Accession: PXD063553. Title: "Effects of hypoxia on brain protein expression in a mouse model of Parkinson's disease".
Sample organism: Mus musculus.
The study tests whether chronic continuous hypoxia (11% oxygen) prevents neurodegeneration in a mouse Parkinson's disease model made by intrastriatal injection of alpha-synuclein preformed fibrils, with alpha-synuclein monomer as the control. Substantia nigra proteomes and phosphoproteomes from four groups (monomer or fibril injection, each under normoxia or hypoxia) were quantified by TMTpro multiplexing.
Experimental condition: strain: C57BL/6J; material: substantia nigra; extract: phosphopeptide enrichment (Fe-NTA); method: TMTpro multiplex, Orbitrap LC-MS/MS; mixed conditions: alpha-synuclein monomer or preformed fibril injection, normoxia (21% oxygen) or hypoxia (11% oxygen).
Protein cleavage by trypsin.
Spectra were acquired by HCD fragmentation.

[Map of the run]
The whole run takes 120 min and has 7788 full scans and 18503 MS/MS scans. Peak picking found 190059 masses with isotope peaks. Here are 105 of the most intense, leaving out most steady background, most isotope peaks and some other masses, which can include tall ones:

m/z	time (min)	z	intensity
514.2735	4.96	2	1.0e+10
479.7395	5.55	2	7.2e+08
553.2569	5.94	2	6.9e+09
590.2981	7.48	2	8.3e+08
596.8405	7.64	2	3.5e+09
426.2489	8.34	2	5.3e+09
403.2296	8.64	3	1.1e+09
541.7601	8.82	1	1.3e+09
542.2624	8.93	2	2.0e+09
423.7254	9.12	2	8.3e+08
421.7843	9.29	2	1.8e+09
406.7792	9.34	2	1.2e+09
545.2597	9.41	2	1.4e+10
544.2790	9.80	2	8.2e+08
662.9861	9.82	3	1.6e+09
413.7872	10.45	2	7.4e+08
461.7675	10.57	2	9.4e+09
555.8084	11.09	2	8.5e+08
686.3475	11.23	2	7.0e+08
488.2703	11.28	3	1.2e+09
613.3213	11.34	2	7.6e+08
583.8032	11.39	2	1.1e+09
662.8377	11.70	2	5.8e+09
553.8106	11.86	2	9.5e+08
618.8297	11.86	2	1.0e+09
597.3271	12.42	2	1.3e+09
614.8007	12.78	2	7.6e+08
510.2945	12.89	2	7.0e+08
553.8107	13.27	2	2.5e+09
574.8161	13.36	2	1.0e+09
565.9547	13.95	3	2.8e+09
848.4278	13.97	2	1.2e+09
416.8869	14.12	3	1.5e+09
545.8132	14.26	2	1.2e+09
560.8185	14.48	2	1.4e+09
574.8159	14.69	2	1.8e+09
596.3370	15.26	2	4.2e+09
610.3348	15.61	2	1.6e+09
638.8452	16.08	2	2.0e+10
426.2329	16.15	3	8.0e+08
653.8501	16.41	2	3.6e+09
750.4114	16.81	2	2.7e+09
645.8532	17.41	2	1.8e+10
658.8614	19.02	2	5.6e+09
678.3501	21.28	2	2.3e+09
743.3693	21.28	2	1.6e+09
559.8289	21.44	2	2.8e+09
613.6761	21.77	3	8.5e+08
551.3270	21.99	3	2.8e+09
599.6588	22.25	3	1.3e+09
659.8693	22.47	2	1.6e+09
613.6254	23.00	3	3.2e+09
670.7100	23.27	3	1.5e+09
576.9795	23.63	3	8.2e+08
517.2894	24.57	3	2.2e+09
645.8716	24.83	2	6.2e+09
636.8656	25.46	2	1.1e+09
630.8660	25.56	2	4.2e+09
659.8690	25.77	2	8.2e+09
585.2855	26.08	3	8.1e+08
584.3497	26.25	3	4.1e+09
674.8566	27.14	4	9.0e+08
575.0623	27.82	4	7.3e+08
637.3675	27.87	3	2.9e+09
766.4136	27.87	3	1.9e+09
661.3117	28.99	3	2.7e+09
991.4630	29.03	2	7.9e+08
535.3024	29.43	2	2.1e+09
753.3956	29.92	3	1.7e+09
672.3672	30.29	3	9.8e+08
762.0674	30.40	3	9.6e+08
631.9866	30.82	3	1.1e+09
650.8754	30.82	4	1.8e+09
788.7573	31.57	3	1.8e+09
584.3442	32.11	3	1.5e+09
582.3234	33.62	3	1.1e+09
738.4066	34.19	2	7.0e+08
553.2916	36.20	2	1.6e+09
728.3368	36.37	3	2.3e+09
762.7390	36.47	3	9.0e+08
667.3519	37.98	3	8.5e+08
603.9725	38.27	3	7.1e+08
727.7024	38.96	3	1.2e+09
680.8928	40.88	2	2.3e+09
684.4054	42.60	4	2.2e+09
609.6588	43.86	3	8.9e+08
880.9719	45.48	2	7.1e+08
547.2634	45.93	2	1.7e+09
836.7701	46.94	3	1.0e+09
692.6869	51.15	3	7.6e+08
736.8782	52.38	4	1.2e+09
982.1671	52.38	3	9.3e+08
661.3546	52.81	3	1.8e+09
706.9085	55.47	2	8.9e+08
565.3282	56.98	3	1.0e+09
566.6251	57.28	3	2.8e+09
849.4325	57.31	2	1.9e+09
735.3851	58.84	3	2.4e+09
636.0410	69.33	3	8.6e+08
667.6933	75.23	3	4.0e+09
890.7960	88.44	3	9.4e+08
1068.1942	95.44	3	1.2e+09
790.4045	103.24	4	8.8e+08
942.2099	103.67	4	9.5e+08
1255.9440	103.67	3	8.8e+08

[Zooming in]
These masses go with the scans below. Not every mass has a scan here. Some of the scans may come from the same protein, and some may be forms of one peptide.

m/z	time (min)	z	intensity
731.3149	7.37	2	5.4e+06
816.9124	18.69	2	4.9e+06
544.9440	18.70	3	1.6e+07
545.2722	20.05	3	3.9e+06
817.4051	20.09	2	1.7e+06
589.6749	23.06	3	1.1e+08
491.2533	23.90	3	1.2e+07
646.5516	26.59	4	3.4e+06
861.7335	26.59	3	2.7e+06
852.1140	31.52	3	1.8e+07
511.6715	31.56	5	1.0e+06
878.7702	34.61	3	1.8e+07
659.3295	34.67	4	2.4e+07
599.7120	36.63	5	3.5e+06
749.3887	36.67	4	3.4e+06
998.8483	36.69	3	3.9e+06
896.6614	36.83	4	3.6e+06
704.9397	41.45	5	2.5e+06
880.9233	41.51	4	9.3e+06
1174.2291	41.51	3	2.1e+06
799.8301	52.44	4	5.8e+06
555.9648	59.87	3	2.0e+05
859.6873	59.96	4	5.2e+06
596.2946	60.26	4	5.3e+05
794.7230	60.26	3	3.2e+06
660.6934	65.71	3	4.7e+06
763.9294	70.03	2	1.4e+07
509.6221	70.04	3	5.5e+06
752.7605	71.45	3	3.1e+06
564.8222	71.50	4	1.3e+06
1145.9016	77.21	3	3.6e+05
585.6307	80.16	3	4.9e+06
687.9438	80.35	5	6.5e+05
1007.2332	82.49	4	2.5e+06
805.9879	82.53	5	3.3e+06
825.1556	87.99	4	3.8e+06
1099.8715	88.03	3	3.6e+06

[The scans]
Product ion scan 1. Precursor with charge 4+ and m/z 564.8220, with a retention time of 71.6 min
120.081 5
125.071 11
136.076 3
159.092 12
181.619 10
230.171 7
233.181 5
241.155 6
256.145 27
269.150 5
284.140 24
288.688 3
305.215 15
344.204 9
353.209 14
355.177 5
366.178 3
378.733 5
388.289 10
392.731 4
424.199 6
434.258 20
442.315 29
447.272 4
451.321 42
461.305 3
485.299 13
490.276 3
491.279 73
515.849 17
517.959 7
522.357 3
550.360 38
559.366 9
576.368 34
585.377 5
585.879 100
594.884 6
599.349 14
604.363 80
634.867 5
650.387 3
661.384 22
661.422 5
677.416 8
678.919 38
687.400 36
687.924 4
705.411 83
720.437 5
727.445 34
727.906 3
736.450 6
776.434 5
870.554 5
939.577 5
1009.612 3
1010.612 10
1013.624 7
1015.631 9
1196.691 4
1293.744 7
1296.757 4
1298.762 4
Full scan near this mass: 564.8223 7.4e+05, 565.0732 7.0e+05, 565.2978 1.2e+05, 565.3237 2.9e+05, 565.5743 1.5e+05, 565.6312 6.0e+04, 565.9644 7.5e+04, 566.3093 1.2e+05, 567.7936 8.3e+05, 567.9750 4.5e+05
Peak labels: 451.321 is y_1 +K[TMTpro], 442.315 is y_2++ +K[TMTpro], 515.849 is y_3++ +F, 599.349 is y_4++ +S[Phospho], 634.867 is y_5++ +A, 727.906 is y_6++ +W, 776.434 is y_7++ +P, 517.959 is y_7+++, 434.258 is b_1 +[TMTpro]-E, 491.279 is b_2 +G, 604.363 is b_3 +I, 705.411 is b_4 +T, 550.360 is y_4-H3PO4++, 585.879 is y_5-H3PO4++, 678.919 is y_6-H3PO4++, 727.445 is y_7-H3PO4++, 687.400 is b_4-H2O, 576.368 is a_3, 677.416 is a_4, 256.145 is PW-CO internal, 284.140 is PW internal, 355.177 is PWA internal, 120.081 is imm(F), 159.092 is imm(W), 305.215 is tag ion
Suggested sequence: [TMTpro]-EGITPWAS[Phospho]FK[TMTpro]K[TMTpro] [secure]
From: A-kinase anchor protein 12 (Akap12, Q9WTQ5)

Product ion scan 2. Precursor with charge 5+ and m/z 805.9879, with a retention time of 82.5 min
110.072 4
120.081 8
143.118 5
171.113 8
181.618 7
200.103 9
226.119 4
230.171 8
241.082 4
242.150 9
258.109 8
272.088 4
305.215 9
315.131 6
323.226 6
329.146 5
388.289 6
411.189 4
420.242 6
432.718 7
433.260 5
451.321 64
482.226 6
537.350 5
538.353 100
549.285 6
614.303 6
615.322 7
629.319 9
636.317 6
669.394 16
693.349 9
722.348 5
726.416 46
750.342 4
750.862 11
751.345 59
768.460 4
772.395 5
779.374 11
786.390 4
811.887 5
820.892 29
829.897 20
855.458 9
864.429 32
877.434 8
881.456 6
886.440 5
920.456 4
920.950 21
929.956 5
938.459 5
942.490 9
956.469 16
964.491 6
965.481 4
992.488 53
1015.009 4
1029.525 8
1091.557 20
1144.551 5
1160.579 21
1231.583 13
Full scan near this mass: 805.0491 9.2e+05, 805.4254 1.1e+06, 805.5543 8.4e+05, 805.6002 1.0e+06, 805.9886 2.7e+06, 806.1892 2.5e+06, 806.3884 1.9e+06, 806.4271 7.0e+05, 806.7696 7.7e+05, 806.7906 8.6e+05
Peak labels: 451.321 is y_1 +K[TMTpro], 538.353 is y_2 +S, 669.394 is y_3 +M, 726.416 is y_4 +G, 855.458 is y_5 +E, 942.490 is y_6 +S, 1029.525 is y_7 +S, 1144.551 is y_8 +D, 1231.583 is y_9 +S, 420.242 is b_1 +[TMTpro]-D, 549.285 is b_2 +E, 636.317 is b_3 +S, 751.345 is b_4 +D, 864.429 is b_5 +L, 992.488 is b_6 +Q, 1091.557 is b_7 +V, 1160.579 is b_8-H3PO4, 964.491 is a_6, 143.118 is AV-CO internal, 171.113 is AV internal, 200.103 is AQ internal, 226.119 is PQ internal, 242.150 is LQ internal, 258.109 is QE internal, 315.131 is QEG internal, 329.146 is AQE internal, 305.215 is tag ion
Suggested sequence: [TMTpro]-DESDLQVS[Phospho]PQDGTLSAVAQEGLAVSDSSEGMSK[TMTpro] [secure]
From: A-kinase anchor protein 12 (Akap12, Q9WTQ5)

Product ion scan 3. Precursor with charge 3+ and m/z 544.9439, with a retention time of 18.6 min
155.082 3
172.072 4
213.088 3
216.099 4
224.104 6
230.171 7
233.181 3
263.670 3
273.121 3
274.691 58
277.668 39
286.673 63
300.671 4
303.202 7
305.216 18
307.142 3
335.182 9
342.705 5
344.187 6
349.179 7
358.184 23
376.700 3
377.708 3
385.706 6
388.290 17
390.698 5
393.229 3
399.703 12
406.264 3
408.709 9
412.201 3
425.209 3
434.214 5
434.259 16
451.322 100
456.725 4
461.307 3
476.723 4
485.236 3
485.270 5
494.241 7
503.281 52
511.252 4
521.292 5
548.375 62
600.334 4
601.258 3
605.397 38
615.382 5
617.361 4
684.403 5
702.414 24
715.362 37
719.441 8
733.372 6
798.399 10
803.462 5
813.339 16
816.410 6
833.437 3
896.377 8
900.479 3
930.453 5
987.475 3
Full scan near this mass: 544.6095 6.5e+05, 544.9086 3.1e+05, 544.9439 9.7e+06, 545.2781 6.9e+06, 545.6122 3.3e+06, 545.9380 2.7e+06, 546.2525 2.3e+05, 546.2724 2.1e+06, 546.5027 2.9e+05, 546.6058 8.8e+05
Peak labels: 451.322 is y_1 +K[TMTpro], 548.375 is y_2 +P, 274.691 is y_2++, 605.397 is y_3 +G, 303.202 is y_3++, 719.441 is y_4 +N, 434.259 is b_1 +[TMTpro]-E, 601.258 is b_2 +S[Phospho], 813.339 is b_4 +PD, 702.414 is y_4-NH3, 803.462 is y_5-NH3, 503.281 is b_2-H3PO4, 600.334 is b_3-H3PO4, 715.362 is b_4-H3PO4, 816.410 is b_5-H3PO4, 896.377 is b_5-H2O, 930.453 is b_6-H3PO4, 987.475 is b_7-H3PO4, 406.264 is a_1, 155.082 is GP internal, 172.072 is NG internal, 213.088 is PD internal, 216.099 is TN internal, 273.121 is TNG internal, 305.216 is tag ion
Suggested sequence: [TMTpro]-ES[Phospho]PDTNGPK[TMTpro] [secure]
From: A-kinase anchor protein 12 (Akap12, Q9WTQ5)

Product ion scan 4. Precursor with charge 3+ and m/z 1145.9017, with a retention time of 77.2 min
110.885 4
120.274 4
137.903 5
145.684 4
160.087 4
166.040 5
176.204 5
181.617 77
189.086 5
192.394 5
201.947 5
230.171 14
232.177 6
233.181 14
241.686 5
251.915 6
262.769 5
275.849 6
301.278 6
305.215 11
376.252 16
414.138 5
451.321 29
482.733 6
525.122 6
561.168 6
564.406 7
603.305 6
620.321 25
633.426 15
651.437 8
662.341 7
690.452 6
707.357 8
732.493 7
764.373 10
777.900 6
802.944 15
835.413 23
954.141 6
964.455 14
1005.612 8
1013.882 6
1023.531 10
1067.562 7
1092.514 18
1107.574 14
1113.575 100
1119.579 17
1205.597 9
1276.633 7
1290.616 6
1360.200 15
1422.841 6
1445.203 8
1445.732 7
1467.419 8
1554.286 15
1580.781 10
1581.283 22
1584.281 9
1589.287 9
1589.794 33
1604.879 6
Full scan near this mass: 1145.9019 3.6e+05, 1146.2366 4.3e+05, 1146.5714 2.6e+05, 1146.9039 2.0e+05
Peak labels: 451.321 is y_1 +K[TMTpro], 564.406 is y_2 +I, 376.252 is b_1 +[TMTpro]-A, 620.321 is b_3 +ED, 707.357 is b_4 +S, 764.373 is b_5 +G, 835.413 is b_6 +A, 964.455 is b_7 +E, 1092.514 is b_8 +Q, 1205.597 is b_9 +L, 1276.633 is b_10 +A, 633.426 is y_3-H3PO4, 732.493 is y_4-H3PO4, 1005.612 is y_6-H3PO4, 305.215 is tag ion
Suggested sequence: [TMTpro]-AEDSGAEQLASEIEPSREESWVS[Phospho]IK[TMTpro] [favoured] or [TMTpro]-AEDSGAEQLASEIEPSREES[Phospho]WVSIK[TMTpro] [outside chance]
Positional isomers that this scan does not fully resolve.
From: A-kinase anchor protein 12 (Akap12, Q9WTQ5)

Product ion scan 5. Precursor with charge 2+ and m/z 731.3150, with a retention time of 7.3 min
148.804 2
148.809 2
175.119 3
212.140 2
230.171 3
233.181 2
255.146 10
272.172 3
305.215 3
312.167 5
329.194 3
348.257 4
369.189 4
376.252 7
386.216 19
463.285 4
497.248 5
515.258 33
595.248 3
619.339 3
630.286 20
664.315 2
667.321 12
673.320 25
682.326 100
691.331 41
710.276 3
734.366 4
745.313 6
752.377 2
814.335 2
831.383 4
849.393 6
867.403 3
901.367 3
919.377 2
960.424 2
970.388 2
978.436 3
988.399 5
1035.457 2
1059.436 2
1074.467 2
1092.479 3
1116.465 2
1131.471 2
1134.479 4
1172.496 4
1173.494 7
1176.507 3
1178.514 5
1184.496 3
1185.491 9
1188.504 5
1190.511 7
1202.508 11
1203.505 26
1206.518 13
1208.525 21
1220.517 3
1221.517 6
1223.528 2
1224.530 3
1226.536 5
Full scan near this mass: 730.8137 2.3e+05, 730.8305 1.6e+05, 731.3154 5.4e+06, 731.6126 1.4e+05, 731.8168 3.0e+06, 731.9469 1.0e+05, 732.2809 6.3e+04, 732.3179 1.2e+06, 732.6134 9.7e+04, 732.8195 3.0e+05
Peak labels: 175.119 is y_1 +R, 272.172 is y_2 +P, 329.194 is y_3 +G, 386.216 is y_4 +G, 515.258 is y_5 +E, 630.286 is y_6 +D, 745.313 is y_7 +D, 376.252 is b_1 +[TMTpro]-A, 463.285 is b_2 +S, 255.146 is y_2-NH3, 312.167 is y_3-NH3, 369.189 is y_4-NH3, 497.248 is y_5-H2O, 901.367 is y_9-H3PO4, 988.399 is y_10-H3PO4, 619.339 is b_4-H3PO4, 734.366 is b_5-H3PO4, 814.335 is b_5-H2O, 849.393 is b_6-H3PO4, 978.436 is b_7-H3PO4, 1035.457 is b_8-H3PO4, 1092.479 is b_9-H3PO4, 348.257 is a_1, 682.326 is precursor-H3PO4++, 305.215 is tag ion
Suggested sequence: [TMTpro]-ASSS[Phospho]DDEGGPR [favoured] or [TMTpro]-ASS[Phospho]SDDEGGPR [outside chance] or [TMTpro]-AS[Phospho]SSDDEGGPR [outside chance]
Positional isomers that this scan does not fully resolve.
From: A-kinase anchor protein 12 (Akap12, Q9WTQ5)

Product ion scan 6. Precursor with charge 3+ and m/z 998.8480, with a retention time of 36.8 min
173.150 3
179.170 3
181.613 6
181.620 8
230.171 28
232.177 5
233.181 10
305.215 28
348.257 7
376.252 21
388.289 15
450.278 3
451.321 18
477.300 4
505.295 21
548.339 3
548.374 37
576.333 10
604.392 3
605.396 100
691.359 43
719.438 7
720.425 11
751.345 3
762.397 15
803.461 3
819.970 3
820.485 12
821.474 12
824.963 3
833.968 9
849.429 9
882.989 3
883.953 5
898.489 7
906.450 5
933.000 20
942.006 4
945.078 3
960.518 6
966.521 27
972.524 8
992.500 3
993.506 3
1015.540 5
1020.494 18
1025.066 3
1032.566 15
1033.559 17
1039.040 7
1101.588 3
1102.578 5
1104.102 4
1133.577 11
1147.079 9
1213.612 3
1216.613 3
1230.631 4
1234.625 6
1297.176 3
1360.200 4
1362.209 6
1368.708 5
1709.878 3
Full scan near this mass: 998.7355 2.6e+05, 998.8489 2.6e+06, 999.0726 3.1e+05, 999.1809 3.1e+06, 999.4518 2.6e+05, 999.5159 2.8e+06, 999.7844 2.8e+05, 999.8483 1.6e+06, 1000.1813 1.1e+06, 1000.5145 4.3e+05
Against scan 3, the neutral mass is about 1361.71 Da heavier. Shared peaks include scan 3's y_1, y_2, y_3 and y_4.
Peak labels: 451.321 is y_1 +K[TMTpro], 548.374 is y_2 +P, 605.396 is y_3 +G, 719.438 is y_4 +N, 820.485 is y_5 +T, 1032.566 is y_7 +PD, 376.252 is b_1 +[TMTpro]-A, 505.295 is b_2 +E, 576.333 is b_3 +A, 691.359 is b_4 +D, 762.397 is b_5 +A, 849.429 is b_6 +S, 906.450 is b_7 +G, 1020.494 is b_8 +N, 1133.577 is b_9 +L, 1234.625 is b_10 +T, 833.968 is b_11++ +K[TMTpro], 898.489 is b_12++ +E, 803.461 is y_5-NH3, 1015.540 is y_7-NH3, 1101.588 is y_8-H3PO4, 1230.631 is y_9-H3PO4, 1216.613 is b_10-H2O, 824.963 is b_11-H2O++, 933.000 is b_13-H3PO4++, 1039.040 is b_15-H3PO4++, 348.257 is a_1, 477.300 is a_2, 548.339 is a_3, 992.500 is a_8, 305.215 is tag ion, 993.506 is a_8 iso1
Suggested sequence: [TMTpro]-AEADASGNLTK[TMTpro]ES[Phospho]PDTNGPK[TMTpro] [secure]
From: A-kinase anchor protein 12 (Akap12, Q9WTQ5)

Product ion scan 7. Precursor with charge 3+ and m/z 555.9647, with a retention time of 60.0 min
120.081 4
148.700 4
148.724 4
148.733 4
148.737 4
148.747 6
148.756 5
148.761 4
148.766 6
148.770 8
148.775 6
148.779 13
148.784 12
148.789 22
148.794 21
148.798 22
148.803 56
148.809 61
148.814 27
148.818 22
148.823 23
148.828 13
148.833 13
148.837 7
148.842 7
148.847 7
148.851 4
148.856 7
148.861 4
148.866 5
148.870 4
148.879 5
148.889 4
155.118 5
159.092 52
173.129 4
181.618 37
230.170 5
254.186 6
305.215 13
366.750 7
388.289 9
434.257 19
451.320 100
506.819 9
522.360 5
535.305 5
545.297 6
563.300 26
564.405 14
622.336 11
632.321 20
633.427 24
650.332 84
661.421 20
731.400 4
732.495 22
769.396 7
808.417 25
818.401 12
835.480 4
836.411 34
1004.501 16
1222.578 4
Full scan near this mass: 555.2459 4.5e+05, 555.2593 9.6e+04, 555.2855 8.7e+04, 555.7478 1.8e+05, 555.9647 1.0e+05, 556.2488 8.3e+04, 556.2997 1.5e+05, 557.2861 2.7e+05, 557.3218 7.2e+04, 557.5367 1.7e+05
Peak labels: 451.320 is y_1 +K[TMTpro], 564.405 is y_2 +I, 731.400 is y_3 +S[Phospho], 434.257 is b_1 +[TMTpro]-E, 563.300 is b_2 +E, 650.332 is b_3 +S, 836.411 is b_4 +W, 633.427 is y_3-H3PO4, 732.495 is y_4-H3PO4, 366.750 is y_4-H3PO4++, 632.321 is b_3-H2O, 818.401 is b_4-H2O, 1004.501 is b_6-H3PO4, 535.305 is a_2, 622.336 is a_3, 808.417 is a_4, 159.092 is imm(W), 305.215 is tag ion
Suggested sequence: [TMTpro]-EESWVS[Phospho]IK[TMTpro] [secure]
From: A-kinase anchor protein 12 (Akap12, Q9WTQ5)

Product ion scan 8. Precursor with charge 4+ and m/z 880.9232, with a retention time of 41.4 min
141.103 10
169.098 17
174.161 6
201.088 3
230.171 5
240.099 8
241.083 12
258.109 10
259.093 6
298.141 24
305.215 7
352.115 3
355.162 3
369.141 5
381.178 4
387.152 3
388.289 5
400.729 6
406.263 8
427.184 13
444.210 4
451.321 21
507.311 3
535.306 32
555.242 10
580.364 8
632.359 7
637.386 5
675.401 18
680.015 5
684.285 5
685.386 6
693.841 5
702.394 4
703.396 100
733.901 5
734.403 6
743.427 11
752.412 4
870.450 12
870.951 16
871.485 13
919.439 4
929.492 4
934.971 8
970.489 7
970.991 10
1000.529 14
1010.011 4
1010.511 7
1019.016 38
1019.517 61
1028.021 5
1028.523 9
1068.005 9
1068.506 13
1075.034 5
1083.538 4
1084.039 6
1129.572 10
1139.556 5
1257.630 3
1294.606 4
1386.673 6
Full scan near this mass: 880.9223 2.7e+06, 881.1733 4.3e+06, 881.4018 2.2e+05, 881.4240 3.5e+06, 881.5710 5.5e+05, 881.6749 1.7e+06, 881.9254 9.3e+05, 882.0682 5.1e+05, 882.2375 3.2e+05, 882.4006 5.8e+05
Peak labels: 451.321 is y_1 +K[TMTpro], 580.364 is y_2 +E, 743.427 is y_3 +Y, 929.492 is y_5 +AD, 919.439 is y_13++, 1068.005 is y_16++ +PAE, 406.263 is b_1 +[TMTpro]-T, 535.306 is b_2 +E, 632.359 is b_3 +P, 703.396 is b_4 +A, 871.485 is b_6 +PA, 1000.529 is b_7 +E, 1129.572 is b_8 +E, 1257.630 is b_9 +Q, 1386.673 is b_10 +E, 733.901 is y_10-H3PO4++, 870.450 is y_13-H3PO4++, 934.971 is y_14-H3PO4++, 970.489 is y_15-H3PO4++, 1019.016 is y_16-H3PO4++, 1083.538 is y_17-H3PO4++, 685.386 is b_4-H2O, 507.311 is a_2, 675.401 is a_4, 141.103 is PA-CO internal, 169.098 is PA internal, 201.088 is AE internal, 240.099 is EQ-H2O internal, 241.083 is EE-H2O internal, 258.109 is EQ internal, 259.093 is EE internal, 298.141 is EPA internal, 355.162 is QEP internal, 369.141 is EEQ-H2O internal, 387.152 is EEQ internal, 427.184 is PAEE internal, 555.242 is PAEEQ internal, 684.285 is PAEEQE internal, 305.215 is tag ion, 734.403 is y_10-H3PO4++ iso1, 870.951 is y_13-H3PO4++ iso1, 970.991 is y_15-H3PO4++ iso1, 1019.517 is y_16-H3PO4++ iso1, 1068.506 is y_16++ iso1, 1084.039 is y_17-H3PO4++ iso1
Suggested sequence: [TMTpro]-TEPAPAEEQEPAEGTDQARLS[Phospho]ADYEK[TMTpro] [probable] or [TMTpro]-TEPAPAEEQEPAEGT[Phospho]DQARLSADYEK[TMTpro] [outside chance]
Positional isomers that this scan does not fully resolve.
From: A-kinase anchor protein 12 (Akap12, Q9WTQ5)

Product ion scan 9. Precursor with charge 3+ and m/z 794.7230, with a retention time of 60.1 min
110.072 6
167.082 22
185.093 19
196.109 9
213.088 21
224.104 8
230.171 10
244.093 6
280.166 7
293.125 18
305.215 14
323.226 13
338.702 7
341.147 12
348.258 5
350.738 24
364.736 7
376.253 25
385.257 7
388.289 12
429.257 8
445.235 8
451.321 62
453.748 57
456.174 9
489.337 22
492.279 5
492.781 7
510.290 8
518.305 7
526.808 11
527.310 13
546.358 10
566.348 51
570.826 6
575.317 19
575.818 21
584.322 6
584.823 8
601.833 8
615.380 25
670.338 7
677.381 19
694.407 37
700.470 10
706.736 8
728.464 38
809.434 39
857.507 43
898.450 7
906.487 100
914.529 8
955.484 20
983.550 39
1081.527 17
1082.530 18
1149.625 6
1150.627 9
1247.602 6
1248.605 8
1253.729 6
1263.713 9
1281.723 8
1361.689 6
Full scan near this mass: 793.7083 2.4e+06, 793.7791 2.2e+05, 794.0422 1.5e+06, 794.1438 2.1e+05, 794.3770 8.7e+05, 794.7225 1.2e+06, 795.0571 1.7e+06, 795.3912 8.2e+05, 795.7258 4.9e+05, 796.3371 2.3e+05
Peak labels: 451.321 is y_1 +K[TMTpro], 566.348 is y_2 +D, 694.407 is y_3 +Q, 809.434 is y_4 +D, 906.487 is y_5 +P, 453.748 is y_5++, 510.290 is y_6++ +L, 376.253 is b_1 +[TMTpro]-A, 489.337 is b_2 +L, 546.358 is b_3 +G, 955.484 is b_6 +S[Phospho]LE, 677.381 is y_3-NH3, 338.702 is y_3-H2O++, 445.235 is y_5-NH3++, 615.380 is b_4-H3PO4, 728.464 is b_5-H3PO4, 857.507 is b_6-H3PO4, 914.529 is b_7-H3PO4, 1081.527 is b_8-H3PO4, 348.258 is a_1, 167.082 is PS-H2O internal, 185.093 is PS internal, 213.088 is PD internal, 244.093 is DQ internal, 341.147 is PDQ internal, 456.174 is PDQD internal, 305.215 is tag ion, 1082.530 is b_8-H3PO4 iso1
Suggested sequence: [TMTpro]-ALGS[Phospho]LEGS[Phospho]PSLPDQDK[TMTpro] [probable]
From: A-kinase anchor protein 12 (Akap12, Q9WTQ5)

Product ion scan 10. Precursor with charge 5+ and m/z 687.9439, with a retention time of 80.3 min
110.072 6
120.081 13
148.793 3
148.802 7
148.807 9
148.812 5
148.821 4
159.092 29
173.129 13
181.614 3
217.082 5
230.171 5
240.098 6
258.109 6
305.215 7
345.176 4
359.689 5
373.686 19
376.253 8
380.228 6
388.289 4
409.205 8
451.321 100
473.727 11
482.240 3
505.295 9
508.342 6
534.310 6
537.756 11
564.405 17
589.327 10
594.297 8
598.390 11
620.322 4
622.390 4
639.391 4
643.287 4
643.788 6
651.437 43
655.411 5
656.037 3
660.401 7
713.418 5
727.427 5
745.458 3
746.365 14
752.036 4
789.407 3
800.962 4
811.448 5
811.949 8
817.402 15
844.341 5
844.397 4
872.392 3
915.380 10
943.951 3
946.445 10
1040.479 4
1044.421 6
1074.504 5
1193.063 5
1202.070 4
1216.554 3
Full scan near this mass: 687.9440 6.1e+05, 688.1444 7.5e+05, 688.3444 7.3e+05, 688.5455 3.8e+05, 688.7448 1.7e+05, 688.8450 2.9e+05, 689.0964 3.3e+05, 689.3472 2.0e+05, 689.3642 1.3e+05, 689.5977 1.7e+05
Peak labels: 451.321 is y_1 +K[TMTpro], 564.405 is y_2 +I, 651.437 is y_3 +S, 811.448 is y_11++, 376.253 is b_1 +[TMTpro]-A, 505.295 is b_2 +E, 620.322 is b_3 +D, 844.341 is b_5 +S[Phospho]G, 915.380 is b_6 +A, 1044.421 is b_7 +E, 746.365 is b_5-H3PO4, 817.402 is b_6-H3PO4, 946.445 is b_7-H3PO4, 1074.504 is b_8-H3PO4, 217.082 is SE internal, 240.098 is EQ-H2O internal, 258.109 is EQ internal, 159.092 is imm(W), 305.215 is tag ion, 811.949 is y_11++ iso1
Suggested sequence: [TMTpro]-AEDS[Phospho]GAEQLASEIEPSREESWVSIK[TMTpro] [probable]
From: A-kinase anchor protein 12 (Akap12, Q9WTQ5)

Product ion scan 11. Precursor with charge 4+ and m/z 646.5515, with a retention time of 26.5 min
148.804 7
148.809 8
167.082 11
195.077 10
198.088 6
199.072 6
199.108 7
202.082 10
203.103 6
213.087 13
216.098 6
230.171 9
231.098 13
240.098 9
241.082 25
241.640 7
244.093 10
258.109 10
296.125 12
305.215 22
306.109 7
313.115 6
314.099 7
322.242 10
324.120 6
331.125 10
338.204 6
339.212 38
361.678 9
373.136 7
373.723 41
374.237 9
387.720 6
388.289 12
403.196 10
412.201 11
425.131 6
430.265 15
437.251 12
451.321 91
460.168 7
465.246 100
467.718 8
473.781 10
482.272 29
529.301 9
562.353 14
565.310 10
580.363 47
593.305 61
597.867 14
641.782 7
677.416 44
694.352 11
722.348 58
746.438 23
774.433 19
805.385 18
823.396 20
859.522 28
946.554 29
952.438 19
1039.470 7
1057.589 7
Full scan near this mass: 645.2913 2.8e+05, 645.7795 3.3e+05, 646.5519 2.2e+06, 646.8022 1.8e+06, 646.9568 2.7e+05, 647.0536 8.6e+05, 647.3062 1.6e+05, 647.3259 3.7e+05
Peak labels: 451.321 is y_1 +K[TMTpro], 580.363 is y_2 +E, 677.416 is y_3 +P, 339.212 is y_3++, 465.246 is b_1 +[TMTpro]-C[Carbamidomethyl], 593.305 is b_2 +Q, 722.348 is b_3 +E, 823.396 is b_4 +T, 952.438 is b_5 +E, 1039.470 is b_6 +S, 562.353 is y_2-H2O, 746.438 is y_4-H3PO4, 373.723 is y_4-H3PO4++, 859.522 is y_5-H3PO4, 430.265 is y_5-H3PO4++, 946.554 is y_6-H3PO4, 473.781 is y_6-H3PO4++, 805.385 is b_4-H2O, 437.251 is a_1, 565.310 is a_2, 694.352 is a_3, 198.088 is QS-H2O internal, 202.082 is SN internal, 203.103 is ET-CO internal, 213.087 is ET-H2O internal, 216.098 is QS internal, 231.098 is ET internal, 240.098 is QE-H2O internal, 244.093 is NE internal, 258.109 is QE internal, 313.115 is ESN-H2O internal, 331.125 is ESN internal, 373.136 is NEE internal, 460.168 is ESNE internal, 305.215 is tag ion
Suggested sequence: [TMTpro]-C[Carbamidomethyl]QETESNEEQSIS[Phospho]PEK[TMTpro] [secure]
From: A-kinase anchor protein 12 (Akap12, Q9WTQ5)

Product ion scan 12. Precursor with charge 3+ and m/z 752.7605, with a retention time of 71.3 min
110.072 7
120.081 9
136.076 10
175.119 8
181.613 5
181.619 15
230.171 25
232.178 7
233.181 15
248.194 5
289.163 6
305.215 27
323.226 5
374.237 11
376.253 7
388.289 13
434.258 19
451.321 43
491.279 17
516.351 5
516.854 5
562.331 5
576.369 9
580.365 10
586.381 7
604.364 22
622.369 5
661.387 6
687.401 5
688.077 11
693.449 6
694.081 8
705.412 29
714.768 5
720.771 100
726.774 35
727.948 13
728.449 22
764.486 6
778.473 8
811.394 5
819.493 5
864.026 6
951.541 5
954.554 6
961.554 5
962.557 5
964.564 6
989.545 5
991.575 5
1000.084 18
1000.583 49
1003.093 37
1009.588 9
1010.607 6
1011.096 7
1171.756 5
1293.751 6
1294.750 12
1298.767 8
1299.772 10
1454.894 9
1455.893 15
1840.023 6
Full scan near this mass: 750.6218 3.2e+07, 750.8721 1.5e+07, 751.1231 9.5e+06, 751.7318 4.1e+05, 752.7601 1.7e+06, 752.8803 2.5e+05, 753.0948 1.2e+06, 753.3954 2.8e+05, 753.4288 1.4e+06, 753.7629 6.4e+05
Same neutral mass as scan 1, at another charge and at about the same time. The peaks in common include that scan's b_1, b_2, b_3, b_4 and y_1.
Peak labels: 451.321 is y_1 +K[TMTpro], 434.258 is b_1 +[TMTpro]-E, 491.279 is b_2 +G, 604.364 is b_3 +I, 705.412 is b_4 +T, 687.401 is b_4-H2O, 576.369 is a_3, 120.081 is imm(F), 305.215 is tag ion
Suggested sequence: [TMTpro]-EGITPWAS[Phospho]FK[TMTpro]K[TMTpro] [probable]
From: A-kinase anchor protein 12 (Akap12, Q9WTQ5)

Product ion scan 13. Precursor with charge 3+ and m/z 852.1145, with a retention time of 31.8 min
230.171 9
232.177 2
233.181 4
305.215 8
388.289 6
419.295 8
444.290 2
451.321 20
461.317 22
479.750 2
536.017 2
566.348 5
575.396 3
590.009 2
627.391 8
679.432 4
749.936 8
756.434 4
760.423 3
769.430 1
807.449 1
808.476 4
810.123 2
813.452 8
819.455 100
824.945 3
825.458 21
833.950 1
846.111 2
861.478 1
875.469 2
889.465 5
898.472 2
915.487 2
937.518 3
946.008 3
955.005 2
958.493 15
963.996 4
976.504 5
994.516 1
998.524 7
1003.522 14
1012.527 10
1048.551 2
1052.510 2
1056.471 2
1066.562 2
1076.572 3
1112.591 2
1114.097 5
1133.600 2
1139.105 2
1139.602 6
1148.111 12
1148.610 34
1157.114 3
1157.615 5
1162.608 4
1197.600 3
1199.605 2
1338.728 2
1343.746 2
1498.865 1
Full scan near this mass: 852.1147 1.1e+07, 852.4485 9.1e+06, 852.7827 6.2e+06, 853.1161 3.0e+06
Peak labels: 451.321 is y_1 +K[TMTpro], 566.348 is y_2 +D, 679.432 is y_3 +L, 808.476 is y_4 +E, 937.518 is y_5 +E, 1066.562 is y_6 +E, 1498.865 is y_7 +K[TMTpro], 749.936 is y_7++, 807.449 is y_8++ +D, 915.487 is y_10++ +ES, 461.317 is b_1 +[TMTpro]-R, 1056.471 is b_6, 1052.510 is b_12++, 1048.551 is y_6-H2O, 998.524 is y_12-H3PO4++, 627.391 is b_3-H3PO4, 756.434 is b_4-H3PO4, 958.493 is b_6-H3PO4, 479.750 is b_6-H3PO4++, 760.423 is b_8-H3PO4++, 824.945 is b_9-H3PO4++, 889.465 is b_10-H3PO4++, 946.008 is b_11-H3PO4++, 1003.522 is b_12-H3PO4++, 819.455 is precursor-H3PO4+++, 846.111 is precursor-H2O+++, 305.215 is tag ion
Suggested sequence: [TMTpro]-RPS[Phospho]ESDK[TMTpro]EEELDK[TMTpro] [probable]
From: A-kinase anchor protein 12 (Akap12, Q9WTQ5)

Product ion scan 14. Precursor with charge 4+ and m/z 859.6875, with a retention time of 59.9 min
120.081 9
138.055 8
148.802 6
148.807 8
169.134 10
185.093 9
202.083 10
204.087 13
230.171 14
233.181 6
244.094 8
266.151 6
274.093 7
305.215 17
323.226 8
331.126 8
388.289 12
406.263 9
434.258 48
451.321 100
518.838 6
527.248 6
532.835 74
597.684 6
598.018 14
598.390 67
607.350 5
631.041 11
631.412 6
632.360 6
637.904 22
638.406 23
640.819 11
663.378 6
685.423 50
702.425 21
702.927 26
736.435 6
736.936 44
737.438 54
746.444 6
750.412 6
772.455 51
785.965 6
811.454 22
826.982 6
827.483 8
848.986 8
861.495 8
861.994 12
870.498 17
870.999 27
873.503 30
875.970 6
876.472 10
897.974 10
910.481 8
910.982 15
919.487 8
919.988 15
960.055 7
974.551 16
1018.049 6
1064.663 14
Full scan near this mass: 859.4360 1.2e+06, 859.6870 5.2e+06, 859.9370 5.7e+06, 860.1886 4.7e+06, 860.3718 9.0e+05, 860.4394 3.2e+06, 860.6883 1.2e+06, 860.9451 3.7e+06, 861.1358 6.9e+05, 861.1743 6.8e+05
Peak labels: 451.321 is y_1 +K[TMTpro], 598.390 is y_2 +F, 685.423 is y_3 +S, 772.455 is y_4 +S, 873.503 is y_5 +T, 974.551 is y_6 +T, 434.258 is b_1 +[TMTpro]-E, 632.360 is b_3 +PT, 1064.663 is b_4 +K[TMTpro], 532.835 is b_4++, 637.904 is b_6++ +PL, 702.425 is b_7++ +E, 736.936 is b_8-H3PO4++, 875.970 is b_10-H2O++, 919.487 is b_11-H3PO4++, 406.263 is a_1, 202.083 is SN internal, 244.094 is NE internal, 331.126 is SNE internal, 527.248 is PVSNE internal, 631.412 is PTK[TMTpro] internal, 120.081 is imm(F), 305.215 is tag ion, 638.406 is b_6++ iso1, 702.927 is b_7++ iso1, 737.438 is b_8-H3PO4++ iso1, 876.472 is b_10-H2O++ iso1, 919.988 is b_11-H3PO4++ iso1
Suggested sequence: [TMTpro]-EPTK[TMTpro]PLES[Phospho]PTS[Phospho]PVSNETTSSFK[TMTpro] [favoured] or [TMTpro]-EPTK[TMTpro]PLES[Phospho]PT[Phospho]SPVSNETTSSFK[TMTpro] [outside chance]
Positional isomers that this scan does not fully resolve.
From: A-kinase anchor protein 12 (Akap12, Q9WTQ5)

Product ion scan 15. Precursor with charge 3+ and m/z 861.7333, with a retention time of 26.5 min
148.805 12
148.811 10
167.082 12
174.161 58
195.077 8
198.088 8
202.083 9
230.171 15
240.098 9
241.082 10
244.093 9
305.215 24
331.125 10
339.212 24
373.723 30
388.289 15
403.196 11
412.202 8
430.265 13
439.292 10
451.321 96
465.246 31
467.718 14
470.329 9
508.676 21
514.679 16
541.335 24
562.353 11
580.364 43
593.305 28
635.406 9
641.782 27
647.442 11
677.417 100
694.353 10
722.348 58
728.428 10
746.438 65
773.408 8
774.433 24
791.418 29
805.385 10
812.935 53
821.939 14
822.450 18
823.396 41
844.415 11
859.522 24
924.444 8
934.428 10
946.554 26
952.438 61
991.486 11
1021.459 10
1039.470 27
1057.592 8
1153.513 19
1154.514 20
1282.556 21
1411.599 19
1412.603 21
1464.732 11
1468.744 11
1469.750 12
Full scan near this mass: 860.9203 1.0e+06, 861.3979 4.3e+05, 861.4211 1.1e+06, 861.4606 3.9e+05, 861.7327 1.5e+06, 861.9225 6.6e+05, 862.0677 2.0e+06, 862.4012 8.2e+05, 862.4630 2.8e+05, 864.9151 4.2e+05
The same neutral mass as scan 11, at another charge and at about the same time. The peaks in common include that scan's b_3, b_4, b_5, b_6, y_1, y_2, y_3 and y_3++.
Peak labels: 451.321 is y_1 +K[TMTpro], 580.364 is y_2 +E, 677.417 is y_3 +P, 339.212 is y_3++, 844.415 is y_4 +S[Phospho], 465.246 is b_1 +[TMTpro]-C[Carbamidomethyl], 593.305 is b_2 +Q, 722.348 is b_3 +E, 823.396 is b_4 +T, 952.438 is b_5 +E, 1039.470 is b_6 +S, 1153.513 is b_7 +N, 1282.556 is b_8 +E, 1411.599 is b_9 +E, 562.353 is y_2-H2O, 746.438 is y_4-H3PO4, 373.723 is y_4-H3PO4++, 859.522 is y_5-H3PO4, 430.265 is y_5-H3PO4++, 946.554 is y_6-H3PO4, 805.385 is b_4-H2O, 934.428 is b_5-H2O, 1021.459 is b_6-H2O, 694.353 is a_3, 924.444 is a_5, 202.083 is SN internal, 244.093 is NE internal, 331.125 is ESN internal, 305.215 is tag ion, 1154.514 is b_7 iso1, 1412.603 is b_9 iso1
Suggested sequence: [TMTpro]-C[Carbamidomethyl]QETESNEEQSIS[Phospho]PEK[TMTpro] [secure]
From: A-kinase anchor protein 12 (Akap12, Q9WTQ5)

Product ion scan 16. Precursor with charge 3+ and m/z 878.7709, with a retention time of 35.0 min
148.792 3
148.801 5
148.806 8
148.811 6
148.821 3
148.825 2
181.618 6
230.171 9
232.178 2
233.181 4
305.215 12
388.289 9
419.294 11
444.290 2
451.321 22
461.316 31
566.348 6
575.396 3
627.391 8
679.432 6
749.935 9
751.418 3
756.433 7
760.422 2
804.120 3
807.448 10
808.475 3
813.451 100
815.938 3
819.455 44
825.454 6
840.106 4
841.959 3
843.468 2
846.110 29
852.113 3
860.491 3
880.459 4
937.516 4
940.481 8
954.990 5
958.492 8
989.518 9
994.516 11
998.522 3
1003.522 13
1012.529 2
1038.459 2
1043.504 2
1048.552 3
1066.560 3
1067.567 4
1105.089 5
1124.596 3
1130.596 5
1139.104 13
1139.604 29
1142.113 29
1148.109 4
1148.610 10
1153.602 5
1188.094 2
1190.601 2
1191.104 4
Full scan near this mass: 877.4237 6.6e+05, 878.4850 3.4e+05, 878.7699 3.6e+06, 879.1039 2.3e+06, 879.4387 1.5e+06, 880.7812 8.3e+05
Against scan 13, this peptide measures about 79.97 Da heavier. Recurring here: scan 13's y_1, y_2, y_3, y_4, y_5, y_6, y_7++ and y_8++.
Peak labels: 451.321 is y_1 +K[TMTpro], 566.348 is y_2 +D, 679.432 is y_3 +L, 808.475 is y_4 +E, 937.516 is y_5 +E, 1066.560 is y_6 +E, 749.935 is y_7++ +K[TMTpro], 807.448 is y_8++ +D, 461.316 is b_1 +[TMTpro]-R, 1048.552 is y_6-H2O, 841.959 is y_9-H3PO4++, 627.391 is b_3-H3PO4, 756.433 is b_4-H3PO4, 1038.459 is b_6-H3PO4, 1043.504 is b_12-H3PO4++, 846.110 is precursor-H3PO4+++, 305.215 is tag ion
Suggested sequence: [TMTpro]-RPS[Phospho]ES[Phospho]DK[TMTpro]EEELDK[TMTpro] [secure]
From: A-kinase anchor protein 12 (Akap12, Q9WTQ5)

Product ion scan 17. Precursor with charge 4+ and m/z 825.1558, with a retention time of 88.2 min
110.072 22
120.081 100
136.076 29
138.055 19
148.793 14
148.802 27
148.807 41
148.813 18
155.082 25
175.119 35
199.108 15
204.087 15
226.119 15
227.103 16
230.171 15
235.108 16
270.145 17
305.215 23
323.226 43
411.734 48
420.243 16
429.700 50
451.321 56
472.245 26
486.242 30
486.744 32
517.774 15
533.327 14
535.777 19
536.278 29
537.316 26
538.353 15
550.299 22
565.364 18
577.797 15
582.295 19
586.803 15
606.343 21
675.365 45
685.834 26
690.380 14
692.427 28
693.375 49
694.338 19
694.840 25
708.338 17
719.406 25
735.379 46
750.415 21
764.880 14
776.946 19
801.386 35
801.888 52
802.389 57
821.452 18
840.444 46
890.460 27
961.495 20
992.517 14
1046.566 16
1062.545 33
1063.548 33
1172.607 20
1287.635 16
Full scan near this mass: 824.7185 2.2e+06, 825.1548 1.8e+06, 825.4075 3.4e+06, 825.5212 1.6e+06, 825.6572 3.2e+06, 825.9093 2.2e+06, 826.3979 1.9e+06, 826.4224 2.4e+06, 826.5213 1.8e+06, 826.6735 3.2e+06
Peak labels: 175.119 is y_1 +R, 690.380 is y_6, 890.460 is y_8 +AE, 961.495 is y_9 +A, 1062.545 is y_10 +T, 420.243 is b_1 +[TMTpro]-D, 429.700 is b_5++, 486.242 is b_6++ +I, 535.777 is b_7++ +V, 694.338 is b_10++ +TSE, 801.386 is b_12++ +VD, 802.389 is y_7-NH3, 472.245 is y_9-H2O++, 110.072 is imm(H), 120.081 is imm(F), 305.215 is tag ion, 486.744 is b_6++ iso1, 694.840 is b_10++ iso1, 801.888 is b_12++ iso1, 1063.548 is y_10 iso1
Suggested sequence: [TMTpro]-DAHDDIVTSEVDFTSEAVTAAETTEALR [probable]
From: A-kinase anchor protein 12 (Akap12, Q9WTQ5)

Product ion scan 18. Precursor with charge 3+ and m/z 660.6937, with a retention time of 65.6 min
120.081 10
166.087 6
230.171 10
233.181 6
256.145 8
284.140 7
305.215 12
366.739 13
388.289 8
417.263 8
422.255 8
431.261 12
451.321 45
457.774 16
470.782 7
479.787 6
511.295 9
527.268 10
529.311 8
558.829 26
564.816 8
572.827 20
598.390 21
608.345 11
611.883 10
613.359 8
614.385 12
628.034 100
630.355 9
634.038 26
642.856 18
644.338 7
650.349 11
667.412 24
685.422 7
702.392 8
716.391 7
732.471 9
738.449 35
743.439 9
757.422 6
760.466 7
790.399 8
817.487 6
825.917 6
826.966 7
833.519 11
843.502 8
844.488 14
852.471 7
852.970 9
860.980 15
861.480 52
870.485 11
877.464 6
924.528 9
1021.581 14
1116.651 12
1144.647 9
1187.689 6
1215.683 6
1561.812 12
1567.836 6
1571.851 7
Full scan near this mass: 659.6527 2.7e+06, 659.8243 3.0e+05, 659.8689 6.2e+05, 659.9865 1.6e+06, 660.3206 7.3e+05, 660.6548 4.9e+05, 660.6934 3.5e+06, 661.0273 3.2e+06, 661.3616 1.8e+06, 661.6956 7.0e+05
Peak labels: 451.321 is y_1 +K[TMTpro], 598.390 is y_2 +F, 760.466 is b_4, 431.261 is b_5++ +T, 479.787 is b_6++ +P, 1144.647 is b_7 +W, 572.827 is b_7++, 1215.683 is b_8 +A, 608.345 is b_8++, 667.412 is y_3-H3PO4, 738.449 is y_4-H3PO4, 924.528 is y_5-H3PO4, 1021.581 is y_6-H3PO4, 511.295 is y_6-H3PO4++, 630.355 is b_3-NH3, 743.439 is b_4-NH3, 843.502 is b_5-H2O, 844.488 is b_5-NH3, 422.255 is b_5-H2O++, 470.782 is b_6-H2O++, 642.856 is b_9-H3PO4++, 716.391 is b_10-H3PO4++, 732.471 is a_4, 1116.651 is a_7, 1187.689 is a_8, 628.034 is precursor-H3PO4+++, 256.145 is PW-CO internal, 284.140 is PW internal, 120.081 is imm(F), 305.215 is tag ion
Suggested sequence: [TMTpro]-REGITPWAS[Phospho]FK[TMTpro] [secure]
From: A-kinase anchor protein 12 (Akap12, Q9WTQ5)

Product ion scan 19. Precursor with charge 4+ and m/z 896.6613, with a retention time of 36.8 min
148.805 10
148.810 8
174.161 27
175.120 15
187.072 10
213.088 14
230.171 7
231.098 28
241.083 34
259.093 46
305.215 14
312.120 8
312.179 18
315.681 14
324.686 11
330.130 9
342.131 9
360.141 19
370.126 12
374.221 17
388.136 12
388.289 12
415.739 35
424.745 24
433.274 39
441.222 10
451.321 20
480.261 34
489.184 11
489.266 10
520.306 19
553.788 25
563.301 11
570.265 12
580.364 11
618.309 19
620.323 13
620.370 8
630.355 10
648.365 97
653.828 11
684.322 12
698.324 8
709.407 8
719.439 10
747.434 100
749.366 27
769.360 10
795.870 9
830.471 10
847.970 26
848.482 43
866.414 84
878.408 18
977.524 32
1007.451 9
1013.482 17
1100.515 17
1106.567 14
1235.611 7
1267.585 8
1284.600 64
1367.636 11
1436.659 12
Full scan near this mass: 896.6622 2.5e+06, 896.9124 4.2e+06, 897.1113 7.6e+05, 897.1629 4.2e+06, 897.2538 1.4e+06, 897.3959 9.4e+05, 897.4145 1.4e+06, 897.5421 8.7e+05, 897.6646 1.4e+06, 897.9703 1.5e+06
Peak labels: 175.120 is y_1 +R, 312.179 is y_2 +H, 441.222 is y_3 +E, 570.265 is y_4 +E, 698.324 is y_5 +Q, 769.360 is y_6 +A, 866.414 is y_7 +P, 1013.482 is y_8 +F, 1100.515 is y_9 +S, 1284.600 is y_11 +PS, 433.274 is b_1 +[TMTpro]-Q, 520.306 is b_2 +S, 648.365 is b_3 +Q, 747.434 is b_4 +V, 848.482 is b_5 +T, 977.524 is b_6 +E, 1106.567 is b_7 +E, 1235.611 is b_8 +E, 1367.636 is y_12-H3PO4, 684.322 is y_12-H3PO4++, 630.355 is b_3-H2O, 830.471 is b_5-H2O, 620.370 is a_3, 719.439 is a_4, 187.072 is EG internal, 213.088 is TE-H2O internal, 231.098 is TE internal, 241.083 is EE-H2O internal, 259.093 is EE internal, 312.120 is EEA-H2O internal, 330.130 is EEA internal, 342.131 is TEE-H2O internal, 360.141 is TEE internal, 370.126 is EEE-H2O internal, 388.136 is EEE internal, 489.184 is TEEE internal, 305.215 is tag ion
Suggested sequence: [TMTpro]-QSQVTEEEAAAAQTEGPST[Phospho]PSSFPAQEEHR [probable]
From: A-kinase anchor protein 12 (Akap12, Q9WTQ5)

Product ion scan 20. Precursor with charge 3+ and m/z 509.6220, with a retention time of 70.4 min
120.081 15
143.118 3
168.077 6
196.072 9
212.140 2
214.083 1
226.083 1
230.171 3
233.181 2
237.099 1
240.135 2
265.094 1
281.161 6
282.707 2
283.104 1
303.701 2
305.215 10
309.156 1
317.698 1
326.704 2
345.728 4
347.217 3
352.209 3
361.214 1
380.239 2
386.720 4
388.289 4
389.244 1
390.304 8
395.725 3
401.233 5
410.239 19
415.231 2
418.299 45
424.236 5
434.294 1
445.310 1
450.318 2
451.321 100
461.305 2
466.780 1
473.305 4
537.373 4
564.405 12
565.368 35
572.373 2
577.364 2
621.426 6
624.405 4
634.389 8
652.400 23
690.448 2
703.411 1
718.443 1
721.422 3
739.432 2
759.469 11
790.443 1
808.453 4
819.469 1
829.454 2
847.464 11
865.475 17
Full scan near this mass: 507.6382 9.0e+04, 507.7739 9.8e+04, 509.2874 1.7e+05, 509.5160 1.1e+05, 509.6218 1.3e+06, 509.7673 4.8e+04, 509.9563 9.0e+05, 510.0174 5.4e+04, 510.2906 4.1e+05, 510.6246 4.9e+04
Peak labels: 451.321 is y_1 +K[TMTpro], 564.405 is y_2 +L, 282.707 is y_2++, 621.426 is y_3 +G, 418.299 is b_1 +[TMTpro]-L, 565.368 is b_2 +F, 652.400 is b_3 +S, 739.432 is b_4 +S, 434.294 is y_1-NH3, 690.448 is y_4-H3PO4, 345.728 is y_4-H3PO4++, 389.244 is y_5-H3PO4++, 634.389 is b_3-H2O, 721.422 is b_4-H2O, 808.453 is b_5-H3PO4, 865.475 is b_6-H3PO4, 390.304 is a_1, 537.373 is a_2, 624.405 is a_3, 120.081 is imm(F), 305.215 is tag ion
Suggested sequence: [TMTpro]-LFSSS[Phospho]GLK[TMTpro] [probable]
From: A-kinase anchor protein 12 (Akap12, Q9WTQ5)

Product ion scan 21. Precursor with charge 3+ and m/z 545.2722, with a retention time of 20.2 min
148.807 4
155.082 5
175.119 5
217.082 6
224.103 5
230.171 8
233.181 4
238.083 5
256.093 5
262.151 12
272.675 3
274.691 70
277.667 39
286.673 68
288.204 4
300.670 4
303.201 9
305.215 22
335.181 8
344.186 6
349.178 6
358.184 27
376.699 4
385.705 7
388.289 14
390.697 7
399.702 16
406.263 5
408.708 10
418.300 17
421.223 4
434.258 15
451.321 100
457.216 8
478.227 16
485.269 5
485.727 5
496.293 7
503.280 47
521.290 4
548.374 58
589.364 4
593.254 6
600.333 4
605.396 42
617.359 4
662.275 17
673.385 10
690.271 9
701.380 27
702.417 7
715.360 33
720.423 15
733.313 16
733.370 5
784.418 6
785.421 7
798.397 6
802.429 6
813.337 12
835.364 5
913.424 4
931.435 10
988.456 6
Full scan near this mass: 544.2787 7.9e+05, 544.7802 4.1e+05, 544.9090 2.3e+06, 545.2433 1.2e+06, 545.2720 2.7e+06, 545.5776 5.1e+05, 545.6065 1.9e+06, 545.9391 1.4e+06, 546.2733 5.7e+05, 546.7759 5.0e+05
Against scan 3, this peptide measures about 0.98 Da heavier. Shared peaks include that scan's b_1, b_4, y_1, y_2, y_2++, y_3 and y_3++. Moved by the same mass: scan 3's y_4 to 720.423.
Peak labels: 451.321 is y_1 +K[TMTpro], 548.374 is y_2 +P, 274.691 is y_2++, 605.396 is y_3 +G, 303.201 is y_3++, 720.423 is y_4 +N[Deamidated], 434.258 is b_1 +[TMTpro]-E, 813.337 is b_4 +S[Phospho]PD, 702.417 is y_4-H2O, 503.280 is b_2-H3PO4, 600.333 is b_3-H3PO4, 715.360 is b_4-H3PO4, 931.435 is b_6-H3PO4, 988.456 is b_7-H3PO4, 406.263 is a_1, 155.082 is GP internal, 217.082 is DT internal, 305.215 is tag ion
Suggested sequence: [TMTpro]-ES[Phospho]PDTN[Deamidated]GPK[TMTpro] [probable]
From: A-kinase anchor protein 12 (Akap12, Q9WTQ5)

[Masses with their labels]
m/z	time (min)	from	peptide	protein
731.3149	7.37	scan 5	[TMTpro]-ASSS[Phospho]DDEGGPR (site uncertain)	Akap12
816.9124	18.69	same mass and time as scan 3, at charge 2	[TMTpro]-ES[Phospho]PDTNGPK[TMTpro]	Akap12
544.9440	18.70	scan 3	[TMTpro]-ES[Phospho]PDTNGPK[TMTpro]	Akap12
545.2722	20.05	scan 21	[TMTpro]-ES[Phospho]PDTN[Deamidated]GPK[TMTpro]	Akap12
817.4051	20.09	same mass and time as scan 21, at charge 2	[TMTpro]-ES[Phospho]PDTN[Deamidated]GPK[TMTpro]	Akap12
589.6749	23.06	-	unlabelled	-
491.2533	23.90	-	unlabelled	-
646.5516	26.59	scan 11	[TMTpro]-C[Carbamidomethyl]QETESNEEQSIS[Phospho]PEK[TMTpro]	Akap12
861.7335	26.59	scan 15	[TMTpro]-C[Carbamidomethyl]QETESNEEQSIS[Phospho]PEK[TMTpro]	Akap12
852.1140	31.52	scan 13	[TMTpro]-RPS[Phospho]ESDK[TMTpro]EEELDK[TMTpro]	Akap12
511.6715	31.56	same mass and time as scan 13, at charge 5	[TMTpro]-RPS[Phospho]ESDK[TMTpro]EEELDK[TMTpro]	Akap12
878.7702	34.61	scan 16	[TMTpro]-RPS[Phospho]ES[Phospho]DK[TMTpro]EEELDK[TMTpro]	Akap12
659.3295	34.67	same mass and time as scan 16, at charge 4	[TMTpro]-RPS[Phospho]ES[Phospho]DK[TMTpro]EEELDK[TMTpro]	Akap12
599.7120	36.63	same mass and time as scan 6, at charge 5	[TMTpro]-AEADASGNLTK[TMTpro]ES[Phospho]PDTNGPK[TMTpro]	Akap12
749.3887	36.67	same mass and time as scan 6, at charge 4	[TMTpro]-AEADASGNLTK[TMTpro]ES[Phospho]PDTNGPK[TMTpro]	Akap12
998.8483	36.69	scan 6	[TMTpro]-AEADASGNLTK[TMTpro]ES[Phospho]PDTNGPK[TMTpro]	Akap12
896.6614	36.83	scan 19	[TMTpro]-QSQVTEEEAAAAQTEGPST[Phospho]PSSFPAQEEHR	Akap12
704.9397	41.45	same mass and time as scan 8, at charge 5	[TMTpro]-TEPAPAEEQEPAEGTDQARLS[Phospho]ADYEK[TMTpro] (site uncertain)	Akap12
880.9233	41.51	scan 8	[TMTpro]-TEPAPAEEQEPAEGTDQARLS[Phospho]ADYEK[TMTpro] (site uncertain)	Akap12
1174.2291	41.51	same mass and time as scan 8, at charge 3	[TMTpro]-TEPAPAEEQEPAEGTDQARLS[Phospho]ADYEK[TMTpro] (site uncertain)	Akap12
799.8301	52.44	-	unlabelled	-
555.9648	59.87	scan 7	[TMTpro]-EESWVS[Phospho]IK[TMTpro]	Akap12
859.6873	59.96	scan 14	[TMTpro]-EPTK[TMTpro]PLES[Phospho]PTS[Phospho]PVSNETTSSFK[TMTpro] (site uncertain)	Akap12
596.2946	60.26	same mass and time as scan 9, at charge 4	[TMTpro]-ALGS[Phospho]LEGS[Phospho]PSLPDQDK[TMTpro]	Akap12
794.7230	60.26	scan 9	[TMTpro]-ALGS[Phospho]LEGS[Phospho]PSLPDQDK[TMTpro]	Akap12
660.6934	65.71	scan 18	[TMTpro]-REGITPWAS[Phospho]FK[TMTpro]	Akap12
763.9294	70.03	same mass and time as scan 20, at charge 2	[TMTpro]-LFSSS[Phospho]GLK[TMTpro]	Akap12
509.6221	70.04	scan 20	[TMTpro]-LFSSS[Phospho]GLK[TMTpro]	Akap12
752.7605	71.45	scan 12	[TMTpro]-EGITPWAS[Phospho]FK[TMTpro]K[TMTpro]	Akap12
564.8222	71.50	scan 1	[TMTpro]-EGITPWAS[Phospho]FK[TMTpro]K[TMTpro]	Akap12
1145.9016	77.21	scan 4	[TMTpro]-AEDSGAEQLASEIEPSREESWVS[Phospho]IK[TMTpro] (site uncertain)	Akap12
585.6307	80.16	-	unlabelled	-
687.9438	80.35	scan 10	[TMTpro]-AEDS[Phospho]GAEQLASEIEPSREESWVSIK[TMTpro]	Akap12
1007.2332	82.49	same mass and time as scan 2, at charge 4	[TMTpro]-DESDLQVS[Phospho]PQDGTLSAVAQEGLAVSDSSEGMSK[TMTpro]	Akap12
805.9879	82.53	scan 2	[TMTpro]-DESDLQVS[Phospho]PQDGTLSAVAQEGLAVSDSSEGMSK[TMTpro]	Akap12
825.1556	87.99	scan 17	[TMTpro]-DAHDDIVTSEVDFTSEAVTAAETTEALR	Akap12
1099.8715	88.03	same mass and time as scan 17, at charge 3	[TMTpro]-DAHDDIVTSEVDFTSEAVTAAETTEALR	Akap12

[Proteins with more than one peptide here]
- Scans 1, 2, 3, 4, 5, 6, 7, 8, 9, 10, 11, 12, 13, 14, 15, 16, 17, 18, 19, 20 and 21: 16 peptides of A-kinase anchor protein 12 (Akap12, Q9WTQ5). These scans cover residues 263-284, 330-355, 503-510, 590-601, 611-623, 681-691, 764-788, 938-965, 1173-1202, 1280-1295, 1348-1363, 1556-1588 and 1633-1652 of its 1684 residues.